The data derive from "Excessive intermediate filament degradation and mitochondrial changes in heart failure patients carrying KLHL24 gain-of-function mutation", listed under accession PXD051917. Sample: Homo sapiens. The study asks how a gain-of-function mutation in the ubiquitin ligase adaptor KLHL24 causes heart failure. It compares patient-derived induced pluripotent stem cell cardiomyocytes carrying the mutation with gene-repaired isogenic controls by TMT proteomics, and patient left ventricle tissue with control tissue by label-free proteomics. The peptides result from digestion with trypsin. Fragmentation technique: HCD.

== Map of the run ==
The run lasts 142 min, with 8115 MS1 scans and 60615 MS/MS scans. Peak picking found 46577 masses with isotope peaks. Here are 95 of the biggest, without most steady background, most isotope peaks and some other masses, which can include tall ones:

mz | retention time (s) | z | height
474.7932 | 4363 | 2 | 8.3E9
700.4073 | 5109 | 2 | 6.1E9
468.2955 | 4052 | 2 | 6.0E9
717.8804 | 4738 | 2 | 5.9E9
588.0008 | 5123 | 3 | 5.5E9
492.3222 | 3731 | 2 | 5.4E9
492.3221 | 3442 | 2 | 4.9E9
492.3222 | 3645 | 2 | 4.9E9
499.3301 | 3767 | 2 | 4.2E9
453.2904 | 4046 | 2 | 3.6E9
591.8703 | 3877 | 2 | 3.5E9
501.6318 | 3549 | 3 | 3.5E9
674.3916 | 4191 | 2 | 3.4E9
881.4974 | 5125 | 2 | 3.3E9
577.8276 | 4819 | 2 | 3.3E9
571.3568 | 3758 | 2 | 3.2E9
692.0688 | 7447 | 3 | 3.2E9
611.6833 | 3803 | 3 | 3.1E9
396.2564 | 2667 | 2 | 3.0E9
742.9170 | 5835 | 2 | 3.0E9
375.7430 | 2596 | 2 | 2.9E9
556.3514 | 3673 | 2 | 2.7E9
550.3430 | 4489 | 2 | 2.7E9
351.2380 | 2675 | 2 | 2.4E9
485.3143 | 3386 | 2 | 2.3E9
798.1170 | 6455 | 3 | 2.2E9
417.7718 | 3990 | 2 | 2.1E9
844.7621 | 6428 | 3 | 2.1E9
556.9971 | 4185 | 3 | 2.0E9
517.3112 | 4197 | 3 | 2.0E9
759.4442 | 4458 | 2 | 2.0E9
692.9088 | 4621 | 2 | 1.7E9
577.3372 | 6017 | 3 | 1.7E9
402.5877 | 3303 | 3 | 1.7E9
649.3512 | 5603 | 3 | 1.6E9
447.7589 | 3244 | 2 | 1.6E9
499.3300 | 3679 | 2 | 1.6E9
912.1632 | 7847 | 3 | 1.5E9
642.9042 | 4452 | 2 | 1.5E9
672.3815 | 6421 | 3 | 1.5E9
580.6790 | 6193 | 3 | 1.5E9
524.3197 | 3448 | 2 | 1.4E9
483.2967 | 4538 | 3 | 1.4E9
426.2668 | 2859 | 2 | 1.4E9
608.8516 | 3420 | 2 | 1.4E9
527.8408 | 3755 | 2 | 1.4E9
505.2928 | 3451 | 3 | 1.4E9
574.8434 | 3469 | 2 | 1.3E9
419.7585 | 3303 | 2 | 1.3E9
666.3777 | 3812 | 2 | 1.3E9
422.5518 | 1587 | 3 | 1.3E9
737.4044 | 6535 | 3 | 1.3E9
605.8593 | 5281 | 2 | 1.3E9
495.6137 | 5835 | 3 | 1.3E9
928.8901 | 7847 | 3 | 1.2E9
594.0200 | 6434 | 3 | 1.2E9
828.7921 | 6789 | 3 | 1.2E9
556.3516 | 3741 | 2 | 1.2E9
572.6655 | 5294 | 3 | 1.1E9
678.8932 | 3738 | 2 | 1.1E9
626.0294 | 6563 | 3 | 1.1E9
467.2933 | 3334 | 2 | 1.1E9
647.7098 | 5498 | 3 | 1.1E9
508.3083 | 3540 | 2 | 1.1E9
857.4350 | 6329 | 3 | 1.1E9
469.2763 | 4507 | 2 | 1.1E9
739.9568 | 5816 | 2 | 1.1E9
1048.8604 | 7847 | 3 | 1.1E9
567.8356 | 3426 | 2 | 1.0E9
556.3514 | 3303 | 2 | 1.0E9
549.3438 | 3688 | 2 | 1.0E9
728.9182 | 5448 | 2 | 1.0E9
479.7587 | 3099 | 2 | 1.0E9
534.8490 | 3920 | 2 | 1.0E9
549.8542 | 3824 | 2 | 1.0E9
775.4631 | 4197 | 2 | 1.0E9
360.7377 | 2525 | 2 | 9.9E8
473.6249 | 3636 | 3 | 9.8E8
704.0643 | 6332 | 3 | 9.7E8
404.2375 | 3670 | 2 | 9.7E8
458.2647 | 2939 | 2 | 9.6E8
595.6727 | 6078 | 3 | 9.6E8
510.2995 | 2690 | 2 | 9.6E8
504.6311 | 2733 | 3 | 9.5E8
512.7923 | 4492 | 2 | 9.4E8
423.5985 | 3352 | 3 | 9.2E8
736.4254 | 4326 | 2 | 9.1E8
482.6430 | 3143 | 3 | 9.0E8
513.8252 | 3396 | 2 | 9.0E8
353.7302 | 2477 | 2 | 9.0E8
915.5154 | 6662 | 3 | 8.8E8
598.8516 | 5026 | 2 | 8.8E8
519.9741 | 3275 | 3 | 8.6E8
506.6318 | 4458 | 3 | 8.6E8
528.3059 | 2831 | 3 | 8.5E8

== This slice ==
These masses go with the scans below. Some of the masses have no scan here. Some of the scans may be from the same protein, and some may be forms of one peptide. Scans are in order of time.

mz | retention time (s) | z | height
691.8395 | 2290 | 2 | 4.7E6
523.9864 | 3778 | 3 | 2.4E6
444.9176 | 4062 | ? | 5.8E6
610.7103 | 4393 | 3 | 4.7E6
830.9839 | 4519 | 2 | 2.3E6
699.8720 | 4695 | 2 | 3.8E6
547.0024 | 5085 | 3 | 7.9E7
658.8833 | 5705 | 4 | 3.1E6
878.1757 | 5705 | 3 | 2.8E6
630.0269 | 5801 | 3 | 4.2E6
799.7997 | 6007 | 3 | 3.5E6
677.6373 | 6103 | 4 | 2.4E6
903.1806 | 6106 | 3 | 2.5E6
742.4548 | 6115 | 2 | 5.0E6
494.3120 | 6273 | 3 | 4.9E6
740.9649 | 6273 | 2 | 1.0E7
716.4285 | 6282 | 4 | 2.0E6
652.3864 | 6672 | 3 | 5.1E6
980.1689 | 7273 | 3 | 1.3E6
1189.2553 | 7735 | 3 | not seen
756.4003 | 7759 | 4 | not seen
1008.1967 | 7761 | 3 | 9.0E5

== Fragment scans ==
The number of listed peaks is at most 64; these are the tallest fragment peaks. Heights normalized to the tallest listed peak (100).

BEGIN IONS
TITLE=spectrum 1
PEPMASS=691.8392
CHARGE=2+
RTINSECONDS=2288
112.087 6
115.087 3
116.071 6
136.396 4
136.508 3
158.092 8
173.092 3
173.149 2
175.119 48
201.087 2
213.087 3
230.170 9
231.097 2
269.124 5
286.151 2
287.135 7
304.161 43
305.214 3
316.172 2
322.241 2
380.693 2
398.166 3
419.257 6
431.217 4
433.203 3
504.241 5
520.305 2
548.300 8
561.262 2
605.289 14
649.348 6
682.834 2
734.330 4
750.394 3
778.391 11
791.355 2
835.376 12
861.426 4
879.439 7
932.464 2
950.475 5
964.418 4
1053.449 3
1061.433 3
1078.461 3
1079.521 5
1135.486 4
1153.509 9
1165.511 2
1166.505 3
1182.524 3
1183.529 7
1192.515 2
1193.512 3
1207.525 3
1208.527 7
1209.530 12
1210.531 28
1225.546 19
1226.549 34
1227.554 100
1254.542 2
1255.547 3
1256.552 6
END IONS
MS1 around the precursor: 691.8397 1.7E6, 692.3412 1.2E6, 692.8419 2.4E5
Call: [TMTpro]-NETETAEER [0.99]
From: Golgin subfamily B member 1 (GOLGB1, Q14789)
Fragment matches: 112.087 [immonium R-NH3], 158.092 [y1-NH3+], 175.119 [y1+], 286.151 [y2-H2O+], 287.135 [y2-NH3+], 304.161 [y2+], 305.214 [cleaved tag], 419.257 [b1+], 433.203 [y3+], 504.241 [y4+], 520.305 [a2+], 548.300 [b2+], 605.289 [y5+], 649.348 [b3+], 682.834 [prec-H2O++], 734.330 [y6+], 750.394 [a4+], 778.391 [b4+], 835.376 [y7+], 861.426 [b5-H2O+], 879.439 [b5+], 932.464 [b6-H2O+], 950.475 [b6+], 964.418 [y8+], 1079.521 [b7+]

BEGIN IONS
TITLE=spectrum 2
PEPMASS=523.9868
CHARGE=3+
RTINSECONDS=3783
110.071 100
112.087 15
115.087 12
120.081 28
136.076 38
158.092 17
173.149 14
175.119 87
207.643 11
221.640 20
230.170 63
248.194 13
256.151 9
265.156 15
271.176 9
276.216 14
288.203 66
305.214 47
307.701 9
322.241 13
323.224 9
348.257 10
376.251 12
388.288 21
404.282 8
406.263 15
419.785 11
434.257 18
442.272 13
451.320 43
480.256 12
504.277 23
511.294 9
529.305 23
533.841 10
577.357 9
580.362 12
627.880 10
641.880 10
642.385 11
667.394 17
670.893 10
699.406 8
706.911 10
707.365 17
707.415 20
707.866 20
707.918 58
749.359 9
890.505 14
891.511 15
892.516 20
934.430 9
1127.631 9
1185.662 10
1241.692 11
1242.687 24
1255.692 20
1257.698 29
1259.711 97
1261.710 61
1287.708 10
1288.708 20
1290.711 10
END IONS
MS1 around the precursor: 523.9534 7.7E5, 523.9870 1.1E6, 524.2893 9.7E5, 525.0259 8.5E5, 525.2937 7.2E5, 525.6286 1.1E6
Call: [TMTpro]-TK[TMTpro]VESEIR [0.95]
From: Golgin subfamily B member 1 (GOLGB1, Q14789)
Fragment matches: 112.087 [immonium R-NH3], 158.092 [y1-NH3+], 175.119 [y1+], 271.176 [y2-NH3+], 288.203 [y2+], 305.214 [cleaved tag], 406.263 [b1+], 419.785 [b2++], 504.277 [y4+], 533.841 [b4++], 577.357 [b5++], 641.880 [b6++], 642.385 [b6++ iso1]

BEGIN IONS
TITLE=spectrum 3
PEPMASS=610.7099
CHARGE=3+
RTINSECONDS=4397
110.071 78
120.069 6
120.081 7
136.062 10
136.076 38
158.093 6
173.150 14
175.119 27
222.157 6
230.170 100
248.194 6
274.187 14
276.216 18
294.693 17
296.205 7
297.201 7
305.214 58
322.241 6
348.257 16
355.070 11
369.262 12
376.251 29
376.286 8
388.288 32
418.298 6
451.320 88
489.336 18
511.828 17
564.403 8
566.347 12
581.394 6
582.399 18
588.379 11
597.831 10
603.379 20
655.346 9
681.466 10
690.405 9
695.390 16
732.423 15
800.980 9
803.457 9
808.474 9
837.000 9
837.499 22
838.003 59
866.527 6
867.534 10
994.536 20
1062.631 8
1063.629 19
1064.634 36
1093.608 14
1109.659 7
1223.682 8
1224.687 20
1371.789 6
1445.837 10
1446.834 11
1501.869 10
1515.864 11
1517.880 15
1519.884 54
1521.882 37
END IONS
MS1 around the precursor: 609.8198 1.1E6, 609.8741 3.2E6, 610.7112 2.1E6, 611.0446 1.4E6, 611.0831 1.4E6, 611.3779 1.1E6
Call: [TMTpro]-K[TMTpro]VGEIEDK[TMTpro] [0.99]
From: Golgin subfamily B member 1 (GOLGB1, Q14789)
Fragment matches: 305.214 [cleaved tag], 369.262 [b1++], 451.320 [y1+], 511.828 [b4++], 566.347 [y2+], 690.405 [b7++], 695.390 [y3+], 808.474 [y4+], 994.536 [y6+], 1093.608 [y7+]

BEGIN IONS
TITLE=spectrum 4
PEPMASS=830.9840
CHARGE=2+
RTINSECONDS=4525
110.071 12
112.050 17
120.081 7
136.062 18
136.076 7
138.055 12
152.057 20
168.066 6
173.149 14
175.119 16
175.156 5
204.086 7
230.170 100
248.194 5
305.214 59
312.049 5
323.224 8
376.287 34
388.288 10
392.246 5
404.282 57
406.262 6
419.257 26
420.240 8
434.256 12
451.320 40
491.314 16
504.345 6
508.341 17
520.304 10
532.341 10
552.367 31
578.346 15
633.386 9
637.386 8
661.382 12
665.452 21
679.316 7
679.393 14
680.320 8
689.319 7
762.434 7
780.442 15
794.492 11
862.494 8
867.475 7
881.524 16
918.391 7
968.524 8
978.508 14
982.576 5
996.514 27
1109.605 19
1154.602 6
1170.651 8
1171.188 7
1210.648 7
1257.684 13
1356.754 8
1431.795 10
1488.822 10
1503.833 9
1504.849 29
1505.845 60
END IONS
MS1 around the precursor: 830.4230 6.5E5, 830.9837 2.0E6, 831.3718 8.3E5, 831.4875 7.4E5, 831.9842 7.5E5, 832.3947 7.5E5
Call: [TMTpro]-VSSTTSELTK[TMTpro] [0.99]
From: Golgin subfamily B member 1 (GOLGB1, Q14789)
Fragment matches: 305.214 [cleaved tag], 376.287 [a1+], 404.282 [b1+], 451.320 [y1+], 491.314 [b2+], 552.367 [y2+], 578.346 [b3+], 661.382 [b4-H2O+], 665.452 [y3+], 679.393 [b4+], 762.434 [b5-H2O+], 780.442 [b5+], 794.492 [y4+], 867.475 [b6+], 881.524 [y5+], 968.524 [a7+], 978.508 [b7-H2O+], 982.576 [y6+], 996.514 [b7+], 1109.605 [b8+], 1170.651 [y8+], 1210.648 [b9+], 1257.684 [y9+]
Looks chimeric with: [TMTpro]-GGTLTQYEGK[TMTpro]/2 at m/z 831.47, with 419.257 [b2+], 508.341 [y2+], 520.304 [b3+], 633.386 [b4+], 637.386 [y3+], 862.494 [b6+], 1154.602 [b8+]

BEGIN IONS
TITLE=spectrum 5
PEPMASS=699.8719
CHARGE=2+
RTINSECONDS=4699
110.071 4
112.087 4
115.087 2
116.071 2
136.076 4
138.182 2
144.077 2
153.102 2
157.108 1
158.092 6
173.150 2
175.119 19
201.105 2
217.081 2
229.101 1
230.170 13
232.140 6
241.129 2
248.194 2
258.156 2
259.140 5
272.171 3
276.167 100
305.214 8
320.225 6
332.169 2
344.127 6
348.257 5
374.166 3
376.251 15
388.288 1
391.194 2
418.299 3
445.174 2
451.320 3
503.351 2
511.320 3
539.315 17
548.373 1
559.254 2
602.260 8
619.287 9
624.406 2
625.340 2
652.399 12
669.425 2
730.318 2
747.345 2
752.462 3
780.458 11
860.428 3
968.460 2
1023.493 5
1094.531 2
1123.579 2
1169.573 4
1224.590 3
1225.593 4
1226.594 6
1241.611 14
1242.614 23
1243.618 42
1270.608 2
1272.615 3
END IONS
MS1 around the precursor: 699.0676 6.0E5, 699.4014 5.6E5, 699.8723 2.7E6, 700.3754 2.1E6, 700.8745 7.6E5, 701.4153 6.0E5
Call: [TMTpro]-AYLQPMDTR [0.99]
From: Trafficking protein particle complex subunit 13 (TRAPPC13, A5PLN9)
Fragment matches: 112.087 [immonium R-NH3], 136.076 [immonium Y], 157.108 [y1-H2O+], 158.092 [y1-NH3+], 175.119 [y1+], 201.105 [internal PM-CO], 217.081 [internal DT], 229.101 [internal PM], 258.156 [y2-H2O+], 259.140 [y2-NH3+], 276.167 [y2+], 305.214 [cleaved tag], 344.127 [internal PMD], 348.257 [a1+], 374.166 [y3-NH3+], 376.251 [b1+], 391.194 [y3+], 445.174 [internal PMDT], 511.320 [a2+], 539.315 [b2+], 602.260 [y5-NH3+], 619.287 [y5+], 624.406 [a3+], 652.399 [b3+], 730.318 [y6-NH3+], 747.345 [y6+], 752.462 [a4+], 780.458 [b4+], 860.428 [y7+], 1023.493 [y8+], 1123.579 [b7+]

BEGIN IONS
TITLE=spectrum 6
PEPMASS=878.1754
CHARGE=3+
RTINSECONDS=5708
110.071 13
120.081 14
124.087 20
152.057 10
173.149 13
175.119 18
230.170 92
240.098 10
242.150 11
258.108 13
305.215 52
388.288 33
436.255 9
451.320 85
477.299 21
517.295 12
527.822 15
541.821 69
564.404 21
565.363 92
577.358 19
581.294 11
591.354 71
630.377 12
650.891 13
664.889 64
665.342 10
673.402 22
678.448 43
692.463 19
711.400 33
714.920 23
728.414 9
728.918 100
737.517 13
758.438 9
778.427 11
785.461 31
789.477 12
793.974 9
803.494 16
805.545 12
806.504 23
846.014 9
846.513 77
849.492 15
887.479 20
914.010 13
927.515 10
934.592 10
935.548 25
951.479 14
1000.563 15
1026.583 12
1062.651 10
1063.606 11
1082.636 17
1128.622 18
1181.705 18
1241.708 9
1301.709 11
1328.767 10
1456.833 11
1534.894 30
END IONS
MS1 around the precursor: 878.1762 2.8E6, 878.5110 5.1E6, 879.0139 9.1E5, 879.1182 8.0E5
Call: [TMTpro]-K[TMTpro]SEEVFQLQEQINK[TMTpro] [0.99]
From: Golgin subfamily B member 1 (GOLGB1, Q14789)
Fragment matches: 120.081 [immonium F], 240.098 [internal QE-H2O], 242.150 [internal QL], 258.108 [internal QE], 305.215 [cleaved tag], 451.320 [y1+], 477.299 [b3++], 541.821 [b4++], 565.363 [y2+], 591.354 [b5++], 664.889 [b6++], 678.448 [y3+], 728.918 [b7++], 737.517 [b1+], 785.461 [b8++], 789.477 [y4-NH3+], 806.504 [y4+], 849.492 [b9++], 914.010 [b10++], 935.548 [y5+], 1063.606 [y6+], 1082.636 [b4+], 1181.705 [b5+], 1328.767 [b6+], 1456.833 [b7+]

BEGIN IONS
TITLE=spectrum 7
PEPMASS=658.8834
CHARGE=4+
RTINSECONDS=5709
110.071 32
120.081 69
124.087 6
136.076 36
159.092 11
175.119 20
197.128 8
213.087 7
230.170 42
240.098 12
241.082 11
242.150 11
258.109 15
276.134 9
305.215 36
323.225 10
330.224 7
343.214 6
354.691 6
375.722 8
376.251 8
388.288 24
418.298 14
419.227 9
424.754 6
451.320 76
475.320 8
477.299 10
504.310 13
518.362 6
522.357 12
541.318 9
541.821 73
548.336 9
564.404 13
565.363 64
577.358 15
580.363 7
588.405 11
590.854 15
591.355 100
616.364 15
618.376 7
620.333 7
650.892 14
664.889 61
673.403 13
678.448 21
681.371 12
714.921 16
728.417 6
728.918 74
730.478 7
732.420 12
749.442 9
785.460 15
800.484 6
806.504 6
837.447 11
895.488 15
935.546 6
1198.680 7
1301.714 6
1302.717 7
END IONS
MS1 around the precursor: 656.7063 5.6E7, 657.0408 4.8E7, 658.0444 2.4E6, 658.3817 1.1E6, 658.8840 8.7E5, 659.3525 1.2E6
The same neutral mass as scan 6, in a different charge state and at about the same time. Recurring here: scan 6's b6++, b7++, b8++, y1+, y2+, y3+, y4+ and y5+.
Call: [TMTpro]-K[TMTpro]SEEVFQLQEQINK[TMTpro] [0.99]
From: Golgin subfamily B member 1 (GOLGB1, Q14789)
Fragment matches: 120.081 [immonium F], 240.098 [internal QE-H2O], 242.150 [internal QL], 258.109 [internal QE], 276.134 [internal FQ], 305.215 [cleaved tag], 451.320 [y1+], 477.299 [b3++], 541.821 [b4++], 548.336 [y2-NH3+], 565.363 [y2+], 591.355 [b5++], 664.889 [b6++], 678.448 [y3+], 728.918 [b7++], 785.460 [b8++], 806.504 [y4+], 935.546 [y5+]

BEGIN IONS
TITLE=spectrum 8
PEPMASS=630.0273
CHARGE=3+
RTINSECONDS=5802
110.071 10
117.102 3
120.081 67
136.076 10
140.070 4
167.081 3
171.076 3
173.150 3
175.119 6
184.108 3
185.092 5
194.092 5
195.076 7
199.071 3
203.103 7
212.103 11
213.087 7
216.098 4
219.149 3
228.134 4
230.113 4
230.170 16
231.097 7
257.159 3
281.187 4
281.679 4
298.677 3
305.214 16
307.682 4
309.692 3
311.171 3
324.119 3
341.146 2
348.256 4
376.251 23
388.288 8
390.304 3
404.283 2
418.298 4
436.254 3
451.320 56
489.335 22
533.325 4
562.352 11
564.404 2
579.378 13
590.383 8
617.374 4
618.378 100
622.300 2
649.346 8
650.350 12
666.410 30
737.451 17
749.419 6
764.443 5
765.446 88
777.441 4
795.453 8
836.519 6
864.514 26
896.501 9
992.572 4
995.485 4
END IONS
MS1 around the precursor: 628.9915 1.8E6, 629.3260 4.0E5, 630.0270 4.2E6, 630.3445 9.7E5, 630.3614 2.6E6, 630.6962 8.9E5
Call: [TMTpro]-ALEFVQTESQK[TMTpro] [0.99]
From: Golgin subfamily B member 1 (GOLGB1, Q14789)
Fragment matches: 120.081 [immonium F], 203.103 [internal TE-CO], 212.103 [internal QT-H2O], 213.087 [internal TE-H2O], 216.098 [internal SQ], 228.134 [internal VQ], 230.113 [internal QT], 231.097 [internal TE], 281.679 [y2-NH3++], 305.214 [cleaved tag], 348.256 [a1+], 376.251 [b1+], 451.320 [y1+], 489.335 [b2+], 562.352 [y2-NH3+], 579.378 [y2+], 590.383 [a3+], 618.378 [b3+], 666.410 [y3+], 737.451 [a4+], 765.446 [b4+], 777.441 [y4-H2O+], 795.453 [y4+], 836.519 [a5+], 864.514 [b5+], 896.501 [y5+], 992.572 [b6+]

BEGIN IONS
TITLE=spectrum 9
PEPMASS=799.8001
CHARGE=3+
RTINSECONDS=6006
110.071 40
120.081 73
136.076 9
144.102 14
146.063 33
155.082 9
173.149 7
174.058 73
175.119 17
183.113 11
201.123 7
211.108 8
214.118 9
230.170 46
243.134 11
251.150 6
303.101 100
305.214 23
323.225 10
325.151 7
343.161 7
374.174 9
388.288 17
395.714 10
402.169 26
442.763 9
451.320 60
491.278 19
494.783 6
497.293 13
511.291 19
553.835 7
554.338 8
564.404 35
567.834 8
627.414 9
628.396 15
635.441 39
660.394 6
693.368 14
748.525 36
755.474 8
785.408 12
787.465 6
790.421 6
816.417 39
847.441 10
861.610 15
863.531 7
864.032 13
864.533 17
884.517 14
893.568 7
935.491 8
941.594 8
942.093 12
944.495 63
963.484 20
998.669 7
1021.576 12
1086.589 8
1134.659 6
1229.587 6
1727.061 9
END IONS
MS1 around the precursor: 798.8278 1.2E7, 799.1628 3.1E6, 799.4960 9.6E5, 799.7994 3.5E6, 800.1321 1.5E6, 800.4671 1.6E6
Call: [Acetyl]-MEVNPPK[TMTpro]QEHLLALK[TMTpro] [0.99]
From: Trafficking protein particle complex subunit 13 (TRAPPC13, A5PLN9)
Fragment matches: 110.071 [immonium H], 146.063 [a1+], 174.058 [b1+], 214.118 [internal VN], 251.150 [internal HL], 303.101 [b2+], 305.214 [cleaved tag], 325.151 [internal EVN-H2O], 343.161 [internal EVN], 374.174 [a3+], 402.169 [b3+], 451.320 [y1+], 564.404 [y2+], 627.414 [internal PPK[TMTpro]], 635.441 [y3+], 748.525 [y4+], 755.474 [internal PPK[TMTpro]Q], 787.465 [internal PK[TMTpro]QE], 861.610 [y5+], 884.517 [internal PPK[TMTpro]QE], 941.594 [y11++], 942.093 [y11++ iso1], 998.669 [y6+], 1021.576 [internal PPK[TMTpro]QEH]

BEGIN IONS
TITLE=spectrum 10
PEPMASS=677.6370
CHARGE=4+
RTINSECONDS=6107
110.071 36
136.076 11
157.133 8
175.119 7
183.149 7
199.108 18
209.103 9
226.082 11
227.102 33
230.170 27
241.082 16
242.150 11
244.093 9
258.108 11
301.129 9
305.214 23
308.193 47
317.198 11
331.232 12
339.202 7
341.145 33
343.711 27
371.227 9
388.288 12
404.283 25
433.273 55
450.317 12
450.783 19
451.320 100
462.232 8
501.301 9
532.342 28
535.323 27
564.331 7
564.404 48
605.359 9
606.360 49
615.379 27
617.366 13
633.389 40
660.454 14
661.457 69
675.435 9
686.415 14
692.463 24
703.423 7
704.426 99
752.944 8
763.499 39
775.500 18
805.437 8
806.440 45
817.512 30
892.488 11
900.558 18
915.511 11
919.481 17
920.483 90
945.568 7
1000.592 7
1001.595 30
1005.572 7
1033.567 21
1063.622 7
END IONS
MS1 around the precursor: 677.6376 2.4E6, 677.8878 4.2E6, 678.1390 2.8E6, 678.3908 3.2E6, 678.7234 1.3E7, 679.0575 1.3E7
Call: [TMTpro]-QVTALQEEGTLGLYHAQLK[TMTpro] [0.99]
From: Golgin subfamily B member 1 (GOLGB1, Q14789)
Fragment matches: 110.071 [immonium H], 136.076 [immonium Y], 209.103 [internal HA], 242.150 [internal LQ], 258.108 [internal QE], 301.129 [internal YH], 305.214 [cleaved tag], 433.273 [b1+], 450.783 [y5++], 451.320 [y1+], 532.342 [b2+], 564.404 [y2+], 615.379 [b3-H2O+], 617.366 [y8++], 633.389 [b3+], 675.435 [y3-NH3+], 686.415 [b4-H2O+], 692.463 [y3+], 704.426 [b4+], 752.944 [y11++], 763.499 [y4+], 817.512 [b5+], 900.558 [y5+], 945.568 [b6+], 1063.622 [y6+]

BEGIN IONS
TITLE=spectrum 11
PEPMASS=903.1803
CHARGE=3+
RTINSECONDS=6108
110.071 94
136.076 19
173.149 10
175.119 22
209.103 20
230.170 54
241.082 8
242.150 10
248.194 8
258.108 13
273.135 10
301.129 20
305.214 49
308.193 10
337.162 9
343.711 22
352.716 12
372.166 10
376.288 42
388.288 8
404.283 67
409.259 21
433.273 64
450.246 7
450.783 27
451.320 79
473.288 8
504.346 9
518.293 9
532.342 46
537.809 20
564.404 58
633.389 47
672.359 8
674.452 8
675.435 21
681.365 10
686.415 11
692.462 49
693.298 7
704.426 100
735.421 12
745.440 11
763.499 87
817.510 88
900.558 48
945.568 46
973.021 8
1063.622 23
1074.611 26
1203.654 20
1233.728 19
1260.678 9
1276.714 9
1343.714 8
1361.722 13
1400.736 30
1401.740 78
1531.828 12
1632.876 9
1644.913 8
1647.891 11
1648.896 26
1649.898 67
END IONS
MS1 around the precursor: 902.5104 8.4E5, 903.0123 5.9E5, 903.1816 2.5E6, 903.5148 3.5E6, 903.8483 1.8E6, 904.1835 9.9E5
Same neutral mass as scan 10, in a different charge state and at about the same time. The peaks in common include scan 10's b6+, y1+, y2+, y3+, y4+, y5+, y5++ and y6+.
Call: [TMTpro]-QVTALQEEGTLGLYHAQLK[TMTpro] [0.99]
From: Golgin subfamily B member 1 (GOLGB1, Q14789)
Fragment matches: 110.071 [immonium H], 136.076 [immonium Y], 209.103 [internal HA], 242.150 [internal LQ], 258.108 [internal QE], 273.135 [internal YH-CO], 301.129 [internal YH], 305.214 [cleaved tag], 337.162 [internal HAQ], 372.166 [internal YHA], 433.273 [b1+], 450.246 [internal HAQL], 450.783 [y5++], 451.320 [y1+], 504.346 [a2+], 532.342 [b2+], 564.404 [y2+], 633.389 [b3+], 674.452 [y3-H2O+], 675.435 [y3-NH3+], 686.415 [b4-H2O+], 692.462 [y3+], 704.426 [b4+], 763.499 [y4+], 817.510 [b5+], 900.558 [y5+], 945.568 [b6+], 973.021 [b15++], 1063.622 [y6+], 1074.611 [b7+], 1203.654 [b8+], 1233.728 [y8+], 1260.678 [b9+], 1343.714 [b10-H2O+], 1361.722 [b10+], 1531.828 [b12+], 1644.913 [b13+]

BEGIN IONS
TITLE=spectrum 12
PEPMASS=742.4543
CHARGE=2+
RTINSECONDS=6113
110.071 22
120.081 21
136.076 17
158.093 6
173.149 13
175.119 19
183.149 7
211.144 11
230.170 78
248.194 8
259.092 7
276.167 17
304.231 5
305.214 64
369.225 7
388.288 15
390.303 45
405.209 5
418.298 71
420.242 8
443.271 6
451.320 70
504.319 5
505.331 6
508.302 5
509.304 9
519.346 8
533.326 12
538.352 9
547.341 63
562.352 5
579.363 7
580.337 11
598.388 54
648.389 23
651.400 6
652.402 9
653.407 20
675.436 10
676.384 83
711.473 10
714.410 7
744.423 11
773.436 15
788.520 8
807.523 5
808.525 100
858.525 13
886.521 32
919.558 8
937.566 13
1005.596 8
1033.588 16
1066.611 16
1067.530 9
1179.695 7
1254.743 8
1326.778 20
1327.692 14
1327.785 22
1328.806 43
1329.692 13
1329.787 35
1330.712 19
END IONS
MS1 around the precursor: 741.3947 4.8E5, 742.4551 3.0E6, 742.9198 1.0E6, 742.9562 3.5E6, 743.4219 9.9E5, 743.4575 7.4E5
Call: [TMTpro]-LEEPLFK[TMTpro] [0.50]; [TMTpro]-IEEPLFK[TMTpro] [0.50]
Leucine and isoleucine cannot be told apart here.
From: Golgin subfamily B member 1 (GOLGB1, Q14789) (or a close relative)
Fragment matches, assuming the first: 120.081 [immonium F], 183.149 [internal PL-CO], 211.144 [internal PL], 259.092 [internal EE], 305.214 [cleaved tag], 390.303 [a1+], 418.298 [b1+], 451.320 [y1+], 519.346 [a2+], 547.341 [b2+], 598.388 [y2+], 648.389 [a3+], 676.384 [b3+], 711.473 [y3+], 773.436 [b4+], 808.525 [y4+], 858.525 [a5+], 886.521 [b5+], 919.558 [y5-H2O+], 937.566 [y5+], 1005.596 [a6+], 1033.588 [b6+], 1066.611 [y6+]

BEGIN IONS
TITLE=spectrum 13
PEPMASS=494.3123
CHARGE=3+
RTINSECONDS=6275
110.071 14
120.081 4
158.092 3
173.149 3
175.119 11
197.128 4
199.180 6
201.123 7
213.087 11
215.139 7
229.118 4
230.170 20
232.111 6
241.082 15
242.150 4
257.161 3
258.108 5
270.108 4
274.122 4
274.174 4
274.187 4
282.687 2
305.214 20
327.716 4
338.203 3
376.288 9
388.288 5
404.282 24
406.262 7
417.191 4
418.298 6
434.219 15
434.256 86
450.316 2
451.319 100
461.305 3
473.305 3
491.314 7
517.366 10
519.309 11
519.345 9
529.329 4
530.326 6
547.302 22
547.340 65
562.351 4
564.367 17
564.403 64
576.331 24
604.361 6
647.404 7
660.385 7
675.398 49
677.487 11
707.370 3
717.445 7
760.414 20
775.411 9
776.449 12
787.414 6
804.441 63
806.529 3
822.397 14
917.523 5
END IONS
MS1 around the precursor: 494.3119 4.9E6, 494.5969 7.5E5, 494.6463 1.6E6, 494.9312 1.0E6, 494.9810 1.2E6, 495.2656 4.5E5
Call: [TMTpro]-ELQELLK[TMTpro] [0.90]; [TMTpro]-EIQELLK[TMTpro] [0.05]
Leucine and isoleucine cannot be told apart here.
From: Golgin subfamily B member 1 (GOLGB1, Q14789) (or a close relative)
Fragment matches, assuming the first: 242.150 [internal LQ], 258.108 [internal QE], 305.214 [cleaved tag], 406.262 [a1+], 434.256 [b1+], 451.319 [y1+], 519.345 [a2+], 529.329 [b2-H2O+], 547.340 [b2+], 564.403 [y2+], 647.404 [a3+], 675.398 [b3+], 677.487 [y3+], 776.449 [a4+], 787.414 [b4-NH3+], 804.441 [b4+], 806.529 [y4+], 917.523 [b5+]
Looks chimeric with: [TMTpro]-VDGMDILC[Carbamidomethyl]VR/3 at m/z 494.60, with 175.119 [y1+], 274.187 [y2+], 434.219 [y3+], 519.309 [b2+], 547.302 [y4+], 576.331 [b3+], 660.385 [y5+], 707.370 [b4+], 775.411 [y6+], 822.397 [b5+]

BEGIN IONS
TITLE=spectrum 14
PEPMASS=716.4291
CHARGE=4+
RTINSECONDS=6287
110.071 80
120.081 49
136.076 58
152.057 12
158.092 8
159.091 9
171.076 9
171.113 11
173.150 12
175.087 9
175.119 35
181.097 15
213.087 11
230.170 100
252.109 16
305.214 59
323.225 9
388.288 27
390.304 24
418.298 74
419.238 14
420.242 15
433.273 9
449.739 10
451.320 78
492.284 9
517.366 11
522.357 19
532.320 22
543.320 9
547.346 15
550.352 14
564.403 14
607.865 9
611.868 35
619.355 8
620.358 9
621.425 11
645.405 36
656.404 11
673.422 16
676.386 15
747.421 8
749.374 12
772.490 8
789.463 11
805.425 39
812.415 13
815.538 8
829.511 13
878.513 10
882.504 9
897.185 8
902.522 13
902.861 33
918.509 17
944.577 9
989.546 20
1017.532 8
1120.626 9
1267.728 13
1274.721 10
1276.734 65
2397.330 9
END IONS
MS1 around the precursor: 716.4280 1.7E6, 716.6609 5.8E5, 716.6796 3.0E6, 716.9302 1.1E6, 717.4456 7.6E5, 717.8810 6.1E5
Call: [TMTpro]-LEEELANLK[TMTpro]DESK[TMTpro]K[TMTpro] [0.99]
From: Golgin subfamily B member 1 (GOLGB1, Q14789)
Fragment matches: 305.214 [cleaved tag], 390.304 [a1+], 418.298 [b1+], 451.320 [y1+], 547.346 [b2+], 550.352 [y4++], 607.865 [y5++], 676.386 [b3+], 805.425 [b4+], 882.504 [b10++], 918.509 [b5+], 989.546 [b6+]

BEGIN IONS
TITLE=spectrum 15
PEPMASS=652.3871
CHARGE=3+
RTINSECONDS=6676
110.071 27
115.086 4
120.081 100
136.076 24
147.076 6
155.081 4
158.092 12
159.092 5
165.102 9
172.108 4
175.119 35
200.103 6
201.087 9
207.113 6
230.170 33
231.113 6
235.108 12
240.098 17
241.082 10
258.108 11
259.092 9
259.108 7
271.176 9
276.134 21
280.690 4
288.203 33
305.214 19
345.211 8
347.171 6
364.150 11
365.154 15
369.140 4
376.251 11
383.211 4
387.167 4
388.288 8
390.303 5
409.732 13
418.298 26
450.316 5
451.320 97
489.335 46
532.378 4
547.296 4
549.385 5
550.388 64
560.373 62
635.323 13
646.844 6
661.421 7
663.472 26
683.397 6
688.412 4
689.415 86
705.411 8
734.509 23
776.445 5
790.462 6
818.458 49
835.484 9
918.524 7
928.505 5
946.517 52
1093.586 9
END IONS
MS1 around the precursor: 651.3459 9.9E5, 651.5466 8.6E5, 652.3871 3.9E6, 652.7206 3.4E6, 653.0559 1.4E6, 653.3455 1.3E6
Call: [TMTpro]-LAAEEQFQALVK[TMTpro] [0.99]
From: Golgin subfamily B member 1 (GOLGB1, Q14789)
Fragment matches: 120.081 [immonium F], 172.108 [internal QA-CO], 200.103 [internal QA], 201.087 [internal AE], 240.098 [internal EQ-H2O], 241.082 [internal EE-H2O], 258.108 [internal EQ], 259.092 [internal EE], 276.134 [internal QF], 305.214 [cleaved tag], 347.171 [internal FQA], 390.303 [a1+], 418.298 [b1+], 451.320 [y1+], 489.335 [b2+], 532.378 [a3+], 550.388 [y2+], 560.373 [b3+], 661.421 [a4+], 663.472 [y3+], 689.415 [b4+], 734.509 [y4+], 790.462 [a5+], 818.458 [b5+], 918.524 [a6+], 928.505 [b6-H2O+], 946.517 [b6+], 1093.586 [b7+]

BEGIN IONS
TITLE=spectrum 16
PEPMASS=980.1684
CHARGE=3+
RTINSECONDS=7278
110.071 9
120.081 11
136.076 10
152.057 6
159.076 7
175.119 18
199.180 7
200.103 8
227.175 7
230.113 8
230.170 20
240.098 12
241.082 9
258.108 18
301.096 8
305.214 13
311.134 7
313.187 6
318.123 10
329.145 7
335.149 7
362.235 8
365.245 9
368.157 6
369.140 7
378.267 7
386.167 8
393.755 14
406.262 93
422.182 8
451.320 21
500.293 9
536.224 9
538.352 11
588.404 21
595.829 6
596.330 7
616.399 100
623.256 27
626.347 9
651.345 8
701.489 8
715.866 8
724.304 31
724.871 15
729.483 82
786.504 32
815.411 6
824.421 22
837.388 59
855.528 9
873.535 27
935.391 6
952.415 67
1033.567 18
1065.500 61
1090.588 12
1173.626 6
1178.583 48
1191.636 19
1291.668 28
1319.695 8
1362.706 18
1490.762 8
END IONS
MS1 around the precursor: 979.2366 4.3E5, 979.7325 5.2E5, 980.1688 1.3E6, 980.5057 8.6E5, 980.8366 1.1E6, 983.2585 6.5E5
Call: [TMTpro]-TPIIGSC[Carbamidomethyl]GTQEQALLIDLTSNSC[Carbamidomethyl]R [0.99]
From: Golgin subfamily B member 1 (GOLGB1, Q14789)
Fragment matches: 159.076 [internal GT], 175.119 [y1+], 199.180 [internal II-CO], 200.103 [internal QA], 227.175 [internal II], 230.113 [internal TQ], 240.098 [internal QE-H2O], 258.108 [internal QE], 305.214 [cleaved tag], 311.134 [internal EQA-H2O], 313.187 [internal QAL], 318.123 [y2-NH3+], 329.145 [internal EQA], 335.149 [y2+], 368.157 [internal QEQ-H2O], 378.267 [a1+], 386.167 [internal QEQ], 406.262 [b1+], 422.182 [y3+], 536.224 [y4+], 588.404 [a3+], 616.399 [b3+], 623.256 [y5+], 701.489 [a4+], 724.304 [y6+], 729.483 [b4+], 786.504 [b5+], 837.388 [y7+], 855.528 [b6-H2O+], 873.535 [b6+], 935.391 [y8-NH3+], 952.415 [y8+], 1033.567 [b7+], 1065.500 [y9+], 1090.588 [b8+], 1173.626 [b9-H2O+], 1178.583 [y10+], 1191.636 [b9+], 1291.668 [y11+], 1319.695 [b10+], 1362.706 [y12+], 1490.762 [y13+]

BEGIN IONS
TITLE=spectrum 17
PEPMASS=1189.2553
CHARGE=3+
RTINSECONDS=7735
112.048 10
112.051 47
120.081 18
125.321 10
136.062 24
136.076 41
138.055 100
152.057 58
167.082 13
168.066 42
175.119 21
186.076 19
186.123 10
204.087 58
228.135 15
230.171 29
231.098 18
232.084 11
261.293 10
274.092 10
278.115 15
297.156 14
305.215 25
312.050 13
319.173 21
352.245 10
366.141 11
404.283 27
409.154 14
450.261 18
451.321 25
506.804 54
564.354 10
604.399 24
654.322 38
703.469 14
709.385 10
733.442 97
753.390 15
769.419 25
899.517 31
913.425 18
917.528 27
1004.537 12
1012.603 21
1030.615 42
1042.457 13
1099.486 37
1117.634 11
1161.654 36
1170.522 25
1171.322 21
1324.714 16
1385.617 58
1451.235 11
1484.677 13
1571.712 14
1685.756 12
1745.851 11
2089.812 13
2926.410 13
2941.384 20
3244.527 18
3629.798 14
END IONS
Call: [TMTpro]-VSLEPSIMYNVTELNSVSQAGEC[Carbamidomethyl]VSTFGSR [0.99]
From: Trafficking protein particle complex subunit 13 (TRAPPC13, A5PLN9)
Fragment matches: 120.081 [immonium F], 136.076 [immonium Y], 175.119 [y1+], 228.135 [internal LN], 231.098 [internal TE], 278.115 [internal YN], 305.215 [cleaved tag], 319.173 [y3+], 404.283 [b1+], 409.154 [internal MYN], 604.399 [b3+], 654.322 [y6+], 733.442 [b4+], 753.390 [y7+], 899.517 [b6-H2O+], 913.425 [y8+], 917.528 [b6+], 1012.603 [b7-H2O+], 1030.615 [b7+], 1042.457 [y9+], 1099.486 [y10+], 1161.654 [b8+], 1170.522 [y11+], 1324.714 [b9+], 1385.617 [y13+], 1484.677 [y14+], 1571.712 [y15+], 1685.756 [y16+]

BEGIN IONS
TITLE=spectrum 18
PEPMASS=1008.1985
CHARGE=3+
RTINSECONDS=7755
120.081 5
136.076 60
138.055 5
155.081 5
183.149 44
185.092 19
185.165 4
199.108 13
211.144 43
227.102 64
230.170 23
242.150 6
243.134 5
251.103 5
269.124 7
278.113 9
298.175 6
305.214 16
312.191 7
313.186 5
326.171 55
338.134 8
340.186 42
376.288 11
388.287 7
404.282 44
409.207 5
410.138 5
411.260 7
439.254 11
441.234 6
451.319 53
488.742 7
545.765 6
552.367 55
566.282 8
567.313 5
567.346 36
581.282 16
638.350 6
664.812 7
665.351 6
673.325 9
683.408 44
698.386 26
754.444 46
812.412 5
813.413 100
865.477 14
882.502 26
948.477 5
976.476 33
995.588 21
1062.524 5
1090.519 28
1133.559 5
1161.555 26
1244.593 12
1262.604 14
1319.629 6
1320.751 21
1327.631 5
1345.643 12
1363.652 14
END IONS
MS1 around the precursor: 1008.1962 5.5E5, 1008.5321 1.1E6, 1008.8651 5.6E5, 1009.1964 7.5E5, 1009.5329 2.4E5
Call: [TMTpro]-VYMDYNATTPLEPEVIQAMTK[TMTpro] [0.99]
From: Selenocysteine lyase (SCLY, Q96I15)
Fragment matches: 136.076 [immonium Y], 183.149 [internal PL-CO], 199.108 [internal TP], 211.144 [internal PL], 227.102 [internal EP], 242.150 [internal IQ], 243.134 [internal LE], 278.113 [internal YN], 305.214 [cleaved tag], 312.191 [internal TPL], 313.186 [internal IQA], 326.171 [internal PEV], 340.186 [internal PLE], 376.288 [a1+], 404.282 [b1+], 410.138 [internal YMD], 439.254 [internal PEVI], 441.234 [internal TPLE], 451.319 [y1+], 552.367 [y2+], 566.282 [internal PLEPE], 567.313 [internal PEVIQ], 567.346 [b2+], 638.350 [internal PEVIQA], 665.351 [internal PLEPEV], 683.408 [y3+], 698.386 [b3+], 754.444 [y4+], 813.413 [b4+], 865.477 [y5-NH3+], 882.502 [y5+], 948.477 [a5+], 976.476 [b5+], 995.588 [y6+], 1062.524 [a6+], 1090.519 [b6+], 1133.559 [a7+], 1161.555 [b7+], 1244.593 [b8-H2O+], 1262.604 [b8+], 1320.751 [y9+], 1345.643 [b9-H2O+], 1363.652 [b9+]

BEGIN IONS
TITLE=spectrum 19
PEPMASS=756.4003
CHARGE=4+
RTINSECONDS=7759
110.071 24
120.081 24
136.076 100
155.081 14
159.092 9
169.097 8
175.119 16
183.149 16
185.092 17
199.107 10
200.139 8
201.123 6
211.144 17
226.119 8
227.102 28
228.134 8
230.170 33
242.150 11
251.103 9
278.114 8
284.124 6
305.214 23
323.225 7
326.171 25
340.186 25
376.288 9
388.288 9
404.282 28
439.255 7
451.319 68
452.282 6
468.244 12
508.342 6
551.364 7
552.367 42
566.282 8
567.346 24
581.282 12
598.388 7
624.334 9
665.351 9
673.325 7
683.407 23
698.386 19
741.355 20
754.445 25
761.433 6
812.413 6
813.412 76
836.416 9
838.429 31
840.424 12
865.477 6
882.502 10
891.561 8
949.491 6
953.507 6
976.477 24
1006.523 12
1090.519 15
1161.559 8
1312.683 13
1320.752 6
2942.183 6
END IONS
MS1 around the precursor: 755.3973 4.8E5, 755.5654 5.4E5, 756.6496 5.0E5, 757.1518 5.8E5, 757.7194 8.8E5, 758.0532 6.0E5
The same neutral mass as scan 18, in a different charge state and at about the same time. The peaks in common include scan 18's b6+, b7+, y1+, y2+, y3+, y4+, y5+ and y9+.
Call: [TMTpro]-VYMDYNATTPLEPEVIQAMTK[TMTpro] [0.99]
From: Selenocysteine lyase (SCLY, Q96I15)
Fragment matches: 136.076 [immonium Y], 183.149 [internal PL-CO], 199.107 [internal TP], 211.144 [internal PL], 227.102 [internal EP], 242.150 [internal IQ], 278.114 [internal YN], 305.214 [cleaved tag], 326.171 [internal PEV], 340.186 [internal PLE], 376.288 [a1+], 404.282 [b1+], 439.255 [internal PEVI], 451.319 [y1+], 552.367 [y2+], 566.282 [internal PLEPE], 567.346 [b2+], 665.351 [internal PLEPEV], 683.407 [y3+], 698.386 [b3+], 754.445 [y4+], 813.412 [b4+], 865.477 [y5-NH3+], 882.502 [y5+], 976.477 [b5+], 1090.519 [b6+], 1161.559 [b7+], 1320.752 [y9+]

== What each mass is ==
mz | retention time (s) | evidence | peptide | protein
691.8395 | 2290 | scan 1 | [TMTpro]-NETETAEER | GOLGB1
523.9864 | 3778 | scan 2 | [TMTpro]-TK[TMTpro]VESEIR | GOLGB1
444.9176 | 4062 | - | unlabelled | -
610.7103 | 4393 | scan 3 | [TMTpro]-K[TMTpro]VGEIEDK[TMTpro] | GOLGB1
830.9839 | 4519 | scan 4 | [TMTpro]-VSSTTSELTK[TMTpro] | GOLGB1
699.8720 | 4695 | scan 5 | [TMTpro]-AYLQPMDTR | TRAPPC13
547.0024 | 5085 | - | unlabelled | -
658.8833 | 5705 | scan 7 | [TMTpro]-K[TMTpro]SEEVFQLQEQINK[TMTpro] | GOLGB1
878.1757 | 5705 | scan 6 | [TMTpro]-K[TMTpro]SEEVFQLQEQINK[TMTpro] | GOLGB1
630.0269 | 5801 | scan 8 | [TMTpro]-ALEFVQTESQK[TMTpro] | GOLGB1
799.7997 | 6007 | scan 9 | [Acetyl]-MEVNPPK[TMTpro]QEHLLALK[TMTpro] | TRAPPC13
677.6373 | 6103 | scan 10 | [TMTpro]-QVTALQEEGTLGLYHAQLK[TMTpro] | GOLGB1
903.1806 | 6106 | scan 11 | [TMTpro]-QVTALQEEGTLGLYHAQLK[TMTpro] | GOLGB1
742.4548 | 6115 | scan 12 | [TMTpro]-LEEPLFK[TMTpro] (I or L uncertain) | GOLGB1 (or a close relative)
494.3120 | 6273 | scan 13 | [TMTpro]-ELQELLK[TMTpro] | GOLGB1 (or a close relative)
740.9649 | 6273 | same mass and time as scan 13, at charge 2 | [TMTpro]-ELQELLK[TMTpro] | GOLGB1 (or a close relative)
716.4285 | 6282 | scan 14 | [TMTpro]-LEEELANLK[TMTpro]DESK[TMTpro]K[TMTpro] | GOLGB1
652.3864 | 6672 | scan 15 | [TMTpro]-LAAEEQFQALVK[TMTpro] | GOLGB1
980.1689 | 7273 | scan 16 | [TMTpro]-TPIIGSC[Carbamidomethyl]GTQEQALLIDLTSNSC[Carbamidomethyl]R | GOLGB1
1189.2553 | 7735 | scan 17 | [TMTpro]-VSLEPSIMYNVTELNSVSQAGEC[Carbamidomethyl]VSTFGSR | TRAPPC13
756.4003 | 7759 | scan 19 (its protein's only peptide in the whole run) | [TMTpro]-VYMDYNATTPLEPEVIQAMTK[TMTpro] | SCLY (rests on one peptide)
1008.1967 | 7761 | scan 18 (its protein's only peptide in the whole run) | [TMTpro]-VYMDYNATTPLEPEVIQAMTK[TMTpro] | SCLY (rests on one peptide)

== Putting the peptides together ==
- Scans 1, 2, 3, 4, 6, 7, 8, 10, 11, 12, 13, 14, 15 and 16: 12 peptides of Golgin subfamily B member 1 (GOLGB1, Q14789). These scans cover residues 1012-1025, 1084-1095, 1263-1269, 1325-1348, 1980-1987, 2009-2015, 2044-2054, 2617-2635, 2672-2679, 2696-2704 and 3191-3214 of its 3259 residues. 2 of the peptides could also come from a close relative.
- Scans 5, 9 and 17: 3 peptides of Trafficking protein particle complex subunit 13 (TRAPPC13, A5PLN9). These scans cover residues 1-15 and 211-249 of its 417 residues.